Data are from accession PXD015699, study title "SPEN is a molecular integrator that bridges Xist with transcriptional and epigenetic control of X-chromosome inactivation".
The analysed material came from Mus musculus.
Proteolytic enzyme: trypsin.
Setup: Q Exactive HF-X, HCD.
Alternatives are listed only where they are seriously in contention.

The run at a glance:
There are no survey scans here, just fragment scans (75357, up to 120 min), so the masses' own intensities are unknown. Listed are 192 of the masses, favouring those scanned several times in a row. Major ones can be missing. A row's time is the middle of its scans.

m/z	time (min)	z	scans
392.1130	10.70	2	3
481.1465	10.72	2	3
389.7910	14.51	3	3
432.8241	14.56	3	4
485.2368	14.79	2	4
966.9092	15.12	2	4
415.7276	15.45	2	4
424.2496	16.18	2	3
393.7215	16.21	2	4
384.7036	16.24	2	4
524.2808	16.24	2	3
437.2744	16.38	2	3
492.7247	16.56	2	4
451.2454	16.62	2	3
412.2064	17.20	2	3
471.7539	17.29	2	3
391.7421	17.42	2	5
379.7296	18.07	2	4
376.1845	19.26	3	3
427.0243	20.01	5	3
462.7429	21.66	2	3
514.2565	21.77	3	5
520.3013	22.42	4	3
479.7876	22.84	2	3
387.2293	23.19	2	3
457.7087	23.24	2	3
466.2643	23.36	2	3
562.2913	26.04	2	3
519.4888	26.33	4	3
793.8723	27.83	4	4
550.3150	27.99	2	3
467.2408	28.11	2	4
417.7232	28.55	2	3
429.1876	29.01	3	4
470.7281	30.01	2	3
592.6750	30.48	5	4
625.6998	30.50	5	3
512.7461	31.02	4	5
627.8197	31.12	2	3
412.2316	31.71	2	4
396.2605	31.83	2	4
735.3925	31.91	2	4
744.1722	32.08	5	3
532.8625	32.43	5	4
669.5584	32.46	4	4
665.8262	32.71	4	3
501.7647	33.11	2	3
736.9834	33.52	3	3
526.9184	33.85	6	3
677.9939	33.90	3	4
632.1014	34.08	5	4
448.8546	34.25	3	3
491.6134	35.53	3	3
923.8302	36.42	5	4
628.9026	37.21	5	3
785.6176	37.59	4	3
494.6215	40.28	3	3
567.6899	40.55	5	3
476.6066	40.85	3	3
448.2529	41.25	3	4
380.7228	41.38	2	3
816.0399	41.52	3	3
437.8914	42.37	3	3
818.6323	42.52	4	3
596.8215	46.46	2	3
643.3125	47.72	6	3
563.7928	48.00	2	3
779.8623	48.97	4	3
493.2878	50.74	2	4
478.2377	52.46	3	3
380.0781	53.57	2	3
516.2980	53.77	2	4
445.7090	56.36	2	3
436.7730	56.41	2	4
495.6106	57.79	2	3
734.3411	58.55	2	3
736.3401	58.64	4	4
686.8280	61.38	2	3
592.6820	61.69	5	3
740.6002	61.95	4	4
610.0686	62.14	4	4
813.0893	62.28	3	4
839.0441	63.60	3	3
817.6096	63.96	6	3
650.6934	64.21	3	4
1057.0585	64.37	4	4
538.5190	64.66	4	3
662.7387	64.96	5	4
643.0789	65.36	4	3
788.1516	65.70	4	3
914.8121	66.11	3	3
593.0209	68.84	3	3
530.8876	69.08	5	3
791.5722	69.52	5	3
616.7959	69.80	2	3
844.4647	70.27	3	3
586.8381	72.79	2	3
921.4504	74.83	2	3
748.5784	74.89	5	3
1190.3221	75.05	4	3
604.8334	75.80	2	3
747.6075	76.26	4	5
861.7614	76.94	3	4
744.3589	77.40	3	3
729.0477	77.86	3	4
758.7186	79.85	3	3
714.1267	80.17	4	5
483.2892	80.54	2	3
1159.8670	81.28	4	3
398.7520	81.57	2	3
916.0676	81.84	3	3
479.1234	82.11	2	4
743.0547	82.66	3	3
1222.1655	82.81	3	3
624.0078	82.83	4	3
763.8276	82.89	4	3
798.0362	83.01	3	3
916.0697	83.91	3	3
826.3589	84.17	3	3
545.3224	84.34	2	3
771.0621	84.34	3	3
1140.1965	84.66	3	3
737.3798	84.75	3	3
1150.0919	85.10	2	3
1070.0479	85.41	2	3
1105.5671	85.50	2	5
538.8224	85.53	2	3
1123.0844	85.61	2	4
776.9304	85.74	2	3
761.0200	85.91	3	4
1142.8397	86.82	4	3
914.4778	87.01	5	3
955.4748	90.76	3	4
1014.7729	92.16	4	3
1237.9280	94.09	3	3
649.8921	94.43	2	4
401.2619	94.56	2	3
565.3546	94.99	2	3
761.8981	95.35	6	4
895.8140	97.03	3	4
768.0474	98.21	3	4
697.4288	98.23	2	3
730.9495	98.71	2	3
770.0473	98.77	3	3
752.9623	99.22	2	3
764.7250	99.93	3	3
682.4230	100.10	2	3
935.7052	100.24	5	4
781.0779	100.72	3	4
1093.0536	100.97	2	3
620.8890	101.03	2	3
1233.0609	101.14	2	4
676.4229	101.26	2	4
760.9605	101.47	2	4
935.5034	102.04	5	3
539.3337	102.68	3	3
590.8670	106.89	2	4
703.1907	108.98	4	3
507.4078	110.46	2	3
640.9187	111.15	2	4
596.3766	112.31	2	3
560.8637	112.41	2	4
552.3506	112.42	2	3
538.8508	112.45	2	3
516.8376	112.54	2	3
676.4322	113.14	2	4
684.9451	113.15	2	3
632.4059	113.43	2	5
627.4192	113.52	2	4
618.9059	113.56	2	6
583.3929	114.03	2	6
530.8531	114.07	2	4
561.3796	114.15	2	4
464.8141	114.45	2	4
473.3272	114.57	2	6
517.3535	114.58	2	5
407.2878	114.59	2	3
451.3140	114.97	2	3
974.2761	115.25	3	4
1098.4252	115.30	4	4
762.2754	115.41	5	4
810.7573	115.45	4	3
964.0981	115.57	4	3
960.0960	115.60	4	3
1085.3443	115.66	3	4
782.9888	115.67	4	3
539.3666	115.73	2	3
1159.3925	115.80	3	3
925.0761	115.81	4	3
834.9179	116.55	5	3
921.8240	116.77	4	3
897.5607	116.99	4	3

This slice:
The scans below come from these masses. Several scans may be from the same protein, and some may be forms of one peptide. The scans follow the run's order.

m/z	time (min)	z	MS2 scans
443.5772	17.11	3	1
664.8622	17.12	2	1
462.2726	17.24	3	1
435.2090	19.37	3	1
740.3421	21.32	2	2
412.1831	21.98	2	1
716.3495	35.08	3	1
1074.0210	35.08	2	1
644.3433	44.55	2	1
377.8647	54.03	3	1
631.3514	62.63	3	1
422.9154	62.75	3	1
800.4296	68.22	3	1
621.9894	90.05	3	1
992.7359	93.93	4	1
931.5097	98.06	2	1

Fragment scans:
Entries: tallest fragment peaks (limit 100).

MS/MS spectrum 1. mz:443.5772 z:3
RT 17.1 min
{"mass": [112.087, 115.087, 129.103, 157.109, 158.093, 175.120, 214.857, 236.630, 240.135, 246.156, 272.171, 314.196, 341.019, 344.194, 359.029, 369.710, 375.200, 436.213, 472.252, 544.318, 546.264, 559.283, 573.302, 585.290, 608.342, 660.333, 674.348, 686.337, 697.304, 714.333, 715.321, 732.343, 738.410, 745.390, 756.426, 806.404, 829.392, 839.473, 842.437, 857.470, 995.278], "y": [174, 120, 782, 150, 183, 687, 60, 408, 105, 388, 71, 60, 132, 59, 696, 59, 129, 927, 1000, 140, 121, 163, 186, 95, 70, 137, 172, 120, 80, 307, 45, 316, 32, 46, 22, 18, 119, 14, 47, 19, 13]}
Candidate sequences: {"KEKTPATTPEAR": 0.99}
Peak assignments: immonium R-NH3 (112.087) | y1-H2O (157.109) | y1-NH3 (158.093) | y1 (175.120) | y4++ (236.630) | b2-H2O (240.135) | y2 (246.156) | b7-H2O++ (369.710) | y3 (375.200) | y4 (472.252) | y5 (573.302) | y6 (674.348) | b7-H2O (738.410) | y7 (745.390) | b7 (756.426) | y8 (842.437) | b8 (857.470)

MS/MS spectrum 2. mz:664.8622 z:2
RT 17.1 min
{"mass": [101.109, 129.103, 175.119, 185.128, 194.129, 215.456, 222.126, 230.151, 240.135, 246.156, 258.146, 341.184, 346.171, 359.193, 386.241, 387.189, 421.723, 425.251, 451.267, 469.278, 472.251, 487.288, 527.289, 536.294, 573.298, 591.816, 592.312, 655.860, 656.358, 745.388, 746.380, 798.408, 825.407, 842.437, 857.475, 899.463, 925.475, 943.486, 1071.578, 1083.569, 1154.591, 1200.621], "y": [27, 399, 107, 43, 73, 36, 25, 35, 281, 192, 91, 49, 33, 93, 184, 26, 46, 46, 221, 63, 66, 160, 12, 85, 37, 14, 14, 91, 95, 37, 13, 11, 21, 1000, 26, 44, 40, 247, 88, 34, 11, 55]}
The same neutral mass as scan 1, in a different charge state and at about the same time. Shared peaks include scan 1's b8, y1, y2, y4, y5, y7 and y8.
Candidate sequences: {"KEKTPATTPEAR": 0.99}
Peak assignments: a1 (101.109) | y1 (175.119) | a2 (230.151) | b2-H2O (240.135) | y2 (246.156) | b2 (258.146) | int(EKT-H2O) (341.184) | int(EKT) (359.193) | b3 (386.241) | y8++ (421.723) | b4-H2O (469.278) | y4 (472.251) | b4 (487.288) | y10-H2O++ (527.289) | y10++ (536.294) | y5 (573.298) | y11-H2O++ (591.816) | y11-H2O++ isotope (592.312) | precursor-H2O++ (655.860) | precursor-H2O++ isotope (656.358) | y7 (745.388) | y8-NH3 (825.407) | y8 (842.437) | b8 (857.475) | y9-H2O (925.475) | y9 (943.486) | y10 (1071.578) | b10 (1083.569) | y11 (1200.621)

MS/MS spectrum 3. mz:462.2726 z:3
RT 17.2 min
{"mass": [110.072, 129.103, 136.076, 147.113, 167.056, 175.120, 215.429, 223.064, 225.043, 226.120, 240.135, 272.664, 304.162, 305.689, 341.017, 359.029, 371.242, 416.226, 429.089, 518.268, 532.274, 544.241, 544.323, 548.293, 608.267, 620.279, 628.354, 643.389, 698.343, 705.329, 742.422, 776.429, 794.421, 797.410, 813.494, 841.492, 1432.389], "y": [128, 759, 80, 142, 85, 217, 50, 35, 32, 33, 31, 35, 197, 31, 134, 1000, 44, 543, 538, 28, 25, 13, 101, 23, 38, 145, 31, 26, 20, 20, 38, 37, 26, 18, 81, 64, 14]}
Candidate sequences: {"RLTKENVKPSGR": 0.90}
Peak assignments: y1 (175.120) | y5++ (272.664) | b5-H2O++ (305.689) | b3 (371.242) | y4 (416.226) | y5 (544.323) | y6 (643.389) | b6 (742.422) | a7 (813.494) | b7 (841.492)

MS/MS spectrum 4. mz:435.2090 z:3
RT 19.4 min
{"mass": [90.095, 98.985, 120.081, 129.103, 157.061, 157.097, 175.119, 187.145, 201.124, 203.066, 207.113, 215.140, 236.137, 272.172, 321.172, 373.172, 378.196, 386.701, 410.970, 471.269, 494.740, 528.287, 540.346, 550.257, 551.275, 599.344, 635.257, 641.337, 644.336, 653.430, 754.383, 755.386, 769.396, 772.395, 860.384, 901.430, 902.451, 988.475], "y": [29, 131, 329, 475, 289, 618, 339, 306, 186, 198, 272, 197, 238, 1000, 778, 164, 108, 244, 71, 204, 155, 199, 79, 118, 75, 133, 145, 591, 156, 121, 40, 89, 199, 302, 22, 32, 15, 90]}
Candidate sequences: {"SDISEPDREQK": 0.90}
Peak assignments: y1-H2O (129.103) | b2 (203.066) | y6++ (386.701) | y8++ (494.740) | y9++ (551.275) | y6-H2O (754.383) | y6 (772.395) | y7 (901.430) | y8 (988.475)

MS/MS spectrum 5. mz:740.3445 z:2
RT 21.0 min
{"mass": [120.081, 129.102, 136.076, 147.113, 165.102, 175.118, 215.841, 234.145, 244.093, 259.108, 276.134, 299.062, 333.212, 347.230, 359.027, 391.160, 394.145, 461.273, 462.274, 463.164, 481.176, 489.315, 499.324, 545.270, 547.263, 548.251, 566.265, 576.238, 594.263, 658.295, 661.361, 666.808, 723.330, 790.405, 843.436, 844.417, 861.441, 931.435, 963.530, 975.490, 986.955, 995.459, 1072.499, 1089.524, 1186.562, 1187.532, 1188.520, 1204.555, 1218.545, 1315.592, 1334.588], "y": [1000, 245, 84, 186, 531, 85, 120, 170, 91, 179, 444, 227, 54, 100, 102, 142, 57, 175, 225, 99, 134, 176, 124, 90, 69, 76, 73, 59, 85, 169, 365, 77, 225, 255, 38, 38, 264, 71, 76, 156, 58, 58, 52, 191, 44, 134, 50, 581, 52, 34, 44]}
Candidate sequences: {"FQDNNAEGDRVSK": 0.99}
Peak assignments: immonium F (120.081) | y1-H2O (129.102) | y1 (147.113) | y2 (234.145) | int(QD) (244.093) | b2-NH3 (259.108) | b2 (276.134) | y3 (333.212) | b3 (391.160) | y4 (489.315) | y10++ (545.270) | y11-NH3++ (594.263) | y6 (661.361) | y12++ (666.808) | y7 (790.405) | y8-H2O (843.436) | y8-NH3 (844.417) | y8 (861.441) | y9 (975.490) | y10-NH3 (1072.499) | y10 (1089.524) | y11-NH3 (1187.532) | y11 (1204.555)

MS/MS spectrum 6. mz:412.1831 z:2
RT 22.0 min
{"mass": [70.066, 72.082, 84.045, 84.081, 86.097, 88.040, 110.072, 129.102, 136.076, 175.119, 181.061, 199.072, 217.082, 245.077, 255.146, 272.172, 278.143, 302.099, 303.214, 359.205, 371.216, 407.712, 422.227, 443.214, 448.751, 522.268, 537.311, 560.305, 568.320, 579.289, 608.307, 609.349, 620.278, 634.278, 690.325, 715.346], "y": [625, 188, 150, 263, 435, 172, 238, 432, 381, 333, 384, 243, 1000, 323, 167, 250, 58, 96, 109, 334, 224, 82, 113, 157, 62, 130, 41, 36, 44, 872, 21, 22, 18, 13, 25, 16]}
Candidate sequences: none found

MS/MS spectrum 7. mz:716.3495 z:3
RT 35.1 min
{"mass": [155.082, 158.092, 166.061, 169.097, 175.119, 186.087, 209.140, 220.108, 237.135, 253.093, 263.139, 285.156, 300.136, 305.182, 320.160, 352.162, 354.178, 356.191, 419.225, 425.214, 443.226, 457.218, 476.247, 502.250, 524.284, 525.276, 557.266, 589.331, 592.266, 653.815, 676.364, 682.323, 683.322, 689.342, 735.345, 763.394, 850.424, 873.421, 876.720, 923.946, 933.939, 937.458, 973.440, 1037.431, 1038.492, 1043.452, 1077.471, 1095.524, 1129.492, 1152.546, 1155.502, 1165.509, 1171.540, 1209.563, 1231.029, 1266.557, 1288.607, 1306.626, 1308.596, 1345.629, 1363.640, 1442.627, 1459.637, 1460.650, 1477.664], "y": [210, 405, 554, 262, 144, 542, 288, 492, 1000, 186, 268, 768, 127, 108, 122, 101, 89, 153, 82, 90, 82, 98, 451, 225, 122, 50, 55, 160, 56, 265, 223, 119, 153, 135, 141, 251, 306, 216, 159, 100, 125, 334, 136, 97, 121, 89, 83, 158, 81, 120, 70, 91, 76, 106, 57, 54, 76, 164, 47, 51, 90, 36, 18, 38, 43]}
Candidate sequences: {"NAVASVQNGPGGGTSSSSIGNASK": 0.99}
Peak assignments: int(GP) (155.082) | a2 (158.092) | b2 (186.087) | b3 (285.156) | y3 (305.182) | b4 (356.191) | y4 (419.225) | b5-H2O (425.214) | b5 (443.226) | y5 (476.247) | b6-H2O (524.284) | y6 (589.331) | y15++ (653.815) | y7 (676.364) | y16++ (682.323) | y8 (763.394) | y9 (850.424) | y10 (937.458) | y11 (1038.492) | y12 (1095.524) | y13 (1152.546) | y14 (1209.563) | y15-H2O (1288.607) | y15 (1306.626) | y16-H2O (1345.629) | y16 (1363.640) | y17-NH3 (1460.650)

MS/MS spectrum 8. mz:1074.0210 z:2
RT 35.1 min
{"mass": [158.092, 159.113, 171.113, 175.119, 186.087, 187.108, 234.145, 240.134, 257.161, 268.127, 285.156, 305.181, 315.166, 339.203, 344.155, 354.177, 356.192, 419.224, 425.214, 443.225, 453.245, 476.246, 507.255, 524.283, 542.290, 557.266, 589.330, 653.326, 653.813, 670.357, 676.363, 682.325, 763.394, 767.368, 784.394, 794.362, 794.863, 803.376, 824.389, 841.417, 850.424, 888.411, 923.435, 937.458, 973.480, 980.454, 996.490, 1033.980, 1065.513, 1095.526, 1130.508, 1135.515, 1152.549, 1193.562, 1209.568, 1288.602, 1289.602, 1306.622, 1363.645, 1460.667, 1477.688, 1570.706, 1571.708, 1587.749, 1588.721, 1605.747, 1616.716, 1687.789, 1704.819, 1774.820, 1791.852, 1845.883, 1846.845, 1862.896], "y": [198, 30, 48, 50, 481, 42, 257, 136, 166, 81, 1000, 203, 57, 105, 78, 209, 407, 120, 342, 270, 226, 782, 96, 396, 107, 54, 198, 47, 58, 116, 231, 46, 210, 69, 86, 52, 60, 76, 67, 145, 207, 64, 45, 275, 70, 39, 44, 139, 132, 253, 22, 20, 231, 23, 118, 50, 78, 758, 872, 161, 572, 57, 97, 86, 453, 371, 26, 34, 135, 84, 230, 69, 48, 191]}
Same neutral mass as scan 7, in a different charge state and at about the same time. The peaks in common include scan 7's y10, y12, y13, y14, y15, y15++, y16 and y16++.
Candidate sequences: {"NAVASVQNGPGGGTSSSSIGNASK": 0.99}
Peak assignments: a2 (158.092) | int(SV-CO) (159.113) | int(AV) (171.113) | b2 (186.087) | int(SV) (187.108) | y2 (234.145) | a3 (257.161) | b3-NH3 (268.127) | b3 (285.156) | y3 (305.181) | int(SVQ) (315.166) | b4 (356.192) | y4 (419.224) | b5-H2O (425.214) | b5 (443.225) | y5 (476.246) | b6-H2O (524.283) | b6 (542.290) | y6 (589.330) | b7-NH3 (653.326) | y15++ (653.813) | b7 (670.357) | y7 (676.363) | y16++ (682.325) | y8 (763.394) | b8-NH3 (767.368) | b8 (784.394) | y18-NH3++ (794.863) | y18++ (803.376) | b9-NH3 (824.389) | b9 (841.417) | y9 (850.424) | y21-NH3++ (923.435) | y10 (937.458) | precursor-NH3++ (1065.513) | y12 (1095.526) | y13-NH3 (1135.515) | y13 (1152.549) | b14-NH3 (1193.562) | y14 (1209.568) | y15-H2O (1288.602) | y15-NH3 (1289.602) | y15 (1306.622) | y16 (1363.645) | y17-NH3 (1460.667) | y17 (1477.688) | y18-H2O (1587.749) | y18-NH3 (1588.721) | y18 (1605.747) | y19-NH3 (1687.789) | y19 (1704.819) | y20-NH3 (1774.820) | y20 (1791.852) | y21 (1862.896)

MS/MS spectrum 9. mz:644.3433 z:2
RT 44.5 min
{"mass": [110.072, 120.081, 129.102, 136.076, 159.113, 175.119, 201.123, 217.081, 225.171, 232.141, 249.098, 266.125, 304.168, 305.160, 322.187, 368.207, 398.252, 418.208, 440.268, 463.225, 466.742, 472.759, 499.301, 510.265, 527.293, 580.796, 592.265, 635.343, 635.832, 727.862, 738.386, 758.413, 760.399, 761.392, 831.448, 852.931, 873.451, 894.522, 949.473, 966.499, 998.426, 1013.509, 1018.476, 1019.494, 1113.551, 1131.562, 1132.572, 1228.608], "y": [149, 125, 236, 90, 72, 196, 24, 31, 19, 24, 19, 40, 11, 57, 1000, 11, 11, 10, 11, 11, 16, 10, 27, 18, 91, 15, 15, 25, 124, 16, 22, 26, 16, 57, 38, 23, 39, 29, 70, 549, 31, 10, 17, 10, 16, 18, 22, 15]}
Candidate sequences: {"RLQEPNLDFR": 0.99}
Peak assignments: immonium F (120.081) | y1 (175.119) | b5-NH3++ (304.168) | y2-NH3 (305.160) | y2 (322.187) | b3 (398.252) | a4 (499.301) | b4-NH3 (510.265) | b4 (527.293) | precursor-H2O++ (635.343) | precursor-NH3++ (635.832) | b6 (738.386) | y6 (761.392) | b8-NH3 (949.473) | b8 (966.499) | b9 (1113.551) | y9 (1131.562) | y9 isotope (1132.572)

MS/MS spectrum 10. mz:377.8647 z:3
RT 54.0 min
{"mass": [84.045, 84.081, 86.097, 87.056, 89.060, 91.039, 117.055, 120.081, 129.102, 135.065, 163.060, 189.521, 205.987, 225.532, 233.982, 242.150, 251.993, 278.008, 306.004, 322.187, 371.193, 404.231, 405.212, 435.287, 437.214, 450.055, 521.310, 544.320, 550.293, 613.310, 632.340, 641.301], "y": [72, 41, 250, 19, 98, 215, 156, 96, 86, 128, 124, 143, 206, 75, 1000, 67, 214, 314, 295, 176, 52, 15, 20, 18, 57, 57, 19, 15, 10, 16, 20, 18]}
Relative to scan 9, this peptide measures about 156.10 Da lighter. Recurring here: that scan's y2. Moved by the same mass: scan 9's b3 to 242.150 (b2 here), b4 to 371.193 (b3 here).
Candidate sequences: {"LQEPNLDFR": 0.99}
Peak assignments: immonium E-H2O (84.045) | immonium L/I (86.097) | immonium N (87.056) | immonium F (120.081) | b2 (242.150) | y2 (322.187) | b3 (371.193) | y3 (437.214) | y4 (550.293)

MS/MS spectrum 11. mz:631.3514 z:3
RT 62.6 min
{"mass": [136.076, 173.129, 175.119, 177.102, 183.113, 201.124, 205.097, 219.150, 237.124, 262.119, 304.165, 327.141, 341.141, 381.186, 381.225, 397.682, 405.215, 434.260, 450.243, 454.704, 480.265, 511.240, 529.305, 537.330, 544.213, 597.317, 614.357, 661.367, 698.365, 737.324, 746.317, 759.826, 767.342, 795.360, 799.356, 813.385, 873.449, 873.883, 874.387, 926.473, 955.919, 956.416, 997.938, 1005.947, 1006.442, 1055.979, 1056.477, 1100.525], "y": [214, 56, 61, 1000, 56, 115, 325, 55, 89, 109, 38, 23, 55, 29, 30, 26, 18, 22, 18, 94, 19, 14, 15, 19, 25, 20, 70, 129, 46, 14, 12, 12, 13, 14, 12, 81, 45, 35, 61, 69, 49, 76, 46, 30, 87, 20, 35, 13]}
Candidate sequences: {"KKPSLGQQVLDTFFQR": 0.90}
Peak assignments: y1 (175.119) | b8++ (434.260) | y3 (450.243) | b5-NH3 (537.330) | y4 (597.317) | y5 (698.365) | y6 (813.385) | y7 (926.473)

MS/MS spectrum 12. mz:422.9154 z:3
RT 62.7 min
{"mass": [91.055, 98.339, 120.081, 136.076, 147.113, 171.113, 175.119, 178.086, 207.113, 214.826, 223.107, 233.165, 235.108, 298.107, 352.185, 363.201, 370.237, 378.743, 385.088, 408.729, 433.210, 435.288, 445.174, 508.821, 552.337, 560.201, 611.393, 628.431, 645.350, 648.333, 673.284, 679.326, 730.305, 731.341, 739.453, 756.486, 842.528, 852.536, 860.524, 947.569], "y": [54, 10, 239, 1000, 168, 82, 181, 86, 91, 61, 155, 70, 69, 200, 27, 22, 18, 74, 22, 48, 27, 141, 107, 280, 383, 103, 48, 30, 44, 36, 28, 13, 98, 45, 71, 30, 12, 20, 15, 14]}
Candidate sequences: {"YSFIQALIRR": 0.99}
Peak assignments: immonium F (120.081) | immonium Y (136.076) | y1 (175.119) | int(SF-CO) (207.113) | a2 (223.107) | int(SF) (235.108) | y6++ (378.743) | y7++ (435.288) | y8++ (508.821) | y9++ (552.337) | y5-NH3 (611.393) | y5 (628.431) | y6-NH3 (739.453) | y6 (756.486) | y7-NH3 (852.536)

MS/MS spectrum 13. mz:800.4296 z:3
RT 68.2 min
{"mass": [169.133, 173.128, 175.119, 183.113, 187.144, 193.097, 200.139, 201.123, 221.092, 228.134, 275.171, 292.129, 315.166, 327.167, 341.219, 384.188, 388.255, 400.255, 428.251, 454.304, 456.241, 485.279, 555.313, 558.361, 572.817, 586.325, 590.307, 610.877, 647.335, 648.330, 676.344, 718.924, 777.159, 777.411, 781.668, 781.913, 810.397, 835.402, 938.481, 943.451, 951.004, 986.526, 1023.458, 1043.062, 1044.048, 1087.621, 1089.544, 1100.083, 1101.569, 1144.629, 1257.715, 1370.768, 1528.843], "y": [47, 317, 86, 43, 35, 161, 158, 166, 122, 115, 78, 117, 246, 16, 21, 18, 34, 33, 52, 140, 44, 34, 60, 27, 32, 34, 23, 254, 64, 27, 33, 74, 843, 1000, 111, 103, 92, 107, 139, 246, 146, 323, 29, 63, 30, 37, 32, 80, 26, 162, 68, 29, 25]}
Candidate sequences: {"SLNIADQEGTLLGKGDTQGLLGAK": 0.90}
Peak assignments: a2 (173.128) | b2-H2O (183.113) | y2-H2O (200.139) | b2 (201.123) | y3 (275.171) | b3 (315.166) | int(LNI) (341.219) | y4 (388.255) | a4 (400.255) | b4 (428.251) | y6 (558.361) | y12++ (572.817) | y19++ (951.004) | y20++ (986.526) | y21++ (1043.062) | y22++ (1100.083) | y12 (1144.629) | y13 (1257.715)

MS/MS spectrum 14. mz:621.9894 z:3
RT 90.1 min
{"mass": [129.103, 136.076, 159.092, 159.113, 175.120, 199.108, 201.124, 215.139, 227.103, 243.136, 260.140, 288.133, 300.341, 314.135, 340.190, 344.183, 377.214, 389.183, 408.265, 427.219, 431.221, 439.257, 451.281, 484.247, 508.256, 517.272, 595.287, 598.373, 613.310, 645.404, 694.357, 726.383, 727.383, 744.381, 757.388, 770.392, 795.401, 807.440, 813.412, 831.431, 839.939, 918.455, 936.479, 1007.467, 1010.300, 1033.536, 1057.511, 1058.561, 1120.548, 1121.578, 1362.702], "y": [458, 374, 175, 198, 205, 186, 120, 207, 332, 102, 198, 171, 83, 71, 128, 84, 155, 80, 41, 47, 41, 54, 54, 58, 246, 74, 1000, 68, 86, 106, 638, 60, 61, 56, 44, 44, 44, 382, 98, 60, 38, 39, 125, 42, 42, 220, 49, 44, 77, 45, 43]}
Candidate sequences: {"TWTLELSPELVSMTTR": 0.99}
Peak assignments: immonium W (159.092) | y1 (175.120) | int(PE-CO) (199.108) | int(LS) (201.124) | int(TL) (215.139) | int(PE) (227.103) | int(LE) (243.136) | a2 (260.140) | b2 (288.133) | int(SPE) (314.135) | int(PEL) (340.190) | int(TLE) (344.183) | y3 (377.214) | b3 (389.183) | int(ELSP) (427.219) | int(PELV) (439.257) | y4 (508.256) | y9++ (517.272) | y5 (595.287) | y6 (694.357) | b6-H2O (726.383) | b6 (744.381) | y7 (807.440) | b7-H2O (813.412) | b7 (831.431) | y8 (936.479) | y9 (1033.536) | b9 (1057.511) | y12 (1362.702)

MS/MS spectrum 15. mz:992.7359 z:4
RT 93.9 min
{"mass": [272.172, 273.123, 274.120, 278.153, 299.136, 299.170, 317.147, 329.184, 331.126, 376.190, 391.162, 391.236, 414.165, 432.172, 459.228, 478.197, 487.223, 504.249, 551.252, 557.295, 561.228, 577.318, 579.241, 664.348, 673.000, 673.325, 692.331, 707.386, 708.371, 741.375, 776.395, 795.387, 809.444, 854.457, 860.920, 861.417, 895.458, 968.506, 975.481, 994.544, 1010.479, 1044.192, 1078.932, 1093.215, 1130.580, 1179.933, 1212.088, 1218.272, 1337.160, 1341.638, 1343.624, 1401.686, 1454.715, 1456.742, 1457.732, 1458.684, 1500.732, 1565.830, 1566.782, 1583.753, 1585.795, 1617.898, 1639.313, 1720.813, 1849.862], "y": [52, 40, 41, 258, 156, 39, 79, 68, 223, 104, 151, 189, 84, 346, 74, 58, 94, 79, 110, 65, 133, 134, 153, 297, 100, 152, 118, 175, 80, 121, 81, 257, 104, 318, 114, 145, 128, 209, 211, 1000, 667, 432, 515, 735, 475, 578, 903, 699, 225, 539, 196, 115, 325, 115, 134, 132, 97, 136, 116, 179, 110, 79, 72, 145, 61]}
Candidate sequences: {"TSQDFLFSQLQHLPFSNKEHEISMLSQMSWLMK": 0.99}
Peak assignments: int(SW) (274.120) | y2 (278.153) | b3-H2O (299.136) | b3 (317.147) | int(SQL) (329.184) | int(SQD) (331.126) | int(DFL) (376.190) | int(QDF) (391.162) | y3 (391.236) | b4-H2O (414.165) | b4 (432.172) | int(SQDF) (478.197) | int(QDFL) (504.249) | b5-H2O (561.228) | y4 (577.318) | b5 (579.241) | y5 (664.348) | b6 (692.331) | y6 (795.387) | y14++ (860.920) | y14++ isotope (861.417) | b15++ (895.458) | y8 (1010.479) | y28+++ (1130.580) | y20++ (1212.088) | y22++ (1337.160) | y11 (1341.638) | y12 (1454.715) | y24++ (1457.732) | y13 (1583.753) | y14 (1720.813) | y15 (1849.862)

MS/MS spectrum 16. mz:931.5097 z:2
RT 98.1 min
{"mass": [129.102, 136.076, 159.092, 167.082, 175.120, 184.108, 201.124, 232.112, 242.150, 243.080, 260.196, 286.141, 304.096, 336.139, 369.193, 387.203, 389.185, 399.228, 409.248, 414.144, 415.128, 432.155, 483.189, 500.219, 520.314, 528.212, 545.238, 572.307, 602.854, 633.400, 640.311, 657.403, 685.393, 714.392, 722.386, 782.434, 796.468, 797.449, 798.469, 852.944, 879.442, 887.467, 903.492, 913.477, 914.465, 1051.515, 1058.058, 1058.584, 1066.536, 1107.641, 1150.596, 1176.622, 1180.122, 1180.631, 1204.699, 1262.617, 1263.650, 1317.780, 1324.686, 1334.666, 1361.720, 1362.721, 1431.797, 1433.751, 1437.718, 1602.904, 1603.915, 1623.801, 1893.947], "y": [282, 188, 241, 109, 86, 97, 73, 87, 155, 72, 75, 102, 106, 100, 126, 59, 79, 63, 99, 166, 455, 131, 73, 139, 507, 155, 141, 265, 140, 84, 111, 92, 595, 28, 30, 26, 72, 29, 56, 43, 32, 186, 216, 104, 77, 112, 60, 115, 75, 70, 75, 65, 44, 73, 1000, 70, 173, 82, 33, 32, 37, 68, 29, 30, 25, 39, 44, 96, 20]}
Candidate sequences: {"QMGDLLPPTIYIPYLK": 0.99}
Peak assignments: y1-H2O (129.102) | immonium Y (136.076) | a2 (232.112) | b2-NH3 (243.080) | y2 (260.196) | int(GDL) (286.141) | int(MGD) (304.096) | int(LPPT) (409.248) | b4-H2O (414.144) | b4-NH3 (415.128) | b4 (432.155) | y4 (520.314) | b5-NH3 (528.212) | b5 (545.238) | int(PPTIY) (572.307) | y10++ (602.854) | y5 (633.400) | b6-H2O (640.311) | int(PPTIYI) (685.393) | y6 (796.468) | y9 (1107.641) | y10 (1204.699) | y11 (1317.780) | b12-H2O (1324.686) | y14 (1602.904) | y14 isotope (1603.915)

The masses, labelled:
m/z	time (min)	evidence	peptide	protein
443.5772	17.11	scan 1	KEKTPATTPEAR	Thoc2
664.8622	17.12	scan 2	KEKTPATTPEAR	Thoc2
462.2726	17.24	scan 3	RLTKENVKPSGR	Thoc2
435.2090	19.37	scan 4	SDISEPDREQK	Thoc2
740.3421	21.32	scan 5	FQDNNAEGDRVSK	Nup205
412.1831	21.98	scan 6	unlabelled	-
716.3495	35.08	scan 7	NAVASVQNGPGGGTSSSSIGNASK	Thoc2
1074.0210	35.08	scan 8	NAVASVQNGPGGGTSSSSIGNASK	Thoc2
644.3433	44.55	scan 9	RLQEPNLDFR	Nup205
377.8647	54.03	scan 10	LQEPNLDFR	Nup205
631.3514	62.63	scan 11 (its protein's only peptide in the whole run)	KKPSLGQQVLDTFFQR	Mutyh (rests on one peptide)
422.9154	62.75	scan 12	YSFIQALIRR	Nup205
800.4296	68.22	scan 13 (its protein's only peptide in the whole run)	SLNIADQEGTLLGKGDTQGLLGAK	Sugp2 (rests on one peptide)
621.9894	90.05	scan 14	TWTLELSPELVSMTTR	Nup205
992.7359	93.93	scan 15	TSQDFLFSQLQHLPFSNKEHEISMLSQMSWLMK	Nup205
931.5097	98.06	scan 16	QMGDLLPPTIYIPYLK	Nup205

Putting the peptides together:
- Scans 1, 2, 3, 4, 7 and 8: 4 peptides of THO complex subunit 2 (Thoc2, B1AZI6). These scans cover residues 555-566, 1195-1218, 1282-1293 and 1398-1408 of its 1594 residues.
- Scans 5, 9, 10, 12, 14, 15 and 16: 7 peptides of MKIAA0225 protein (Nup205, Q6ZQG1). These scans cover residues 216-231, 559-574, 1145-1177, 1792-1804, 1995-2004 and 2048-2057 of its 2067 residues.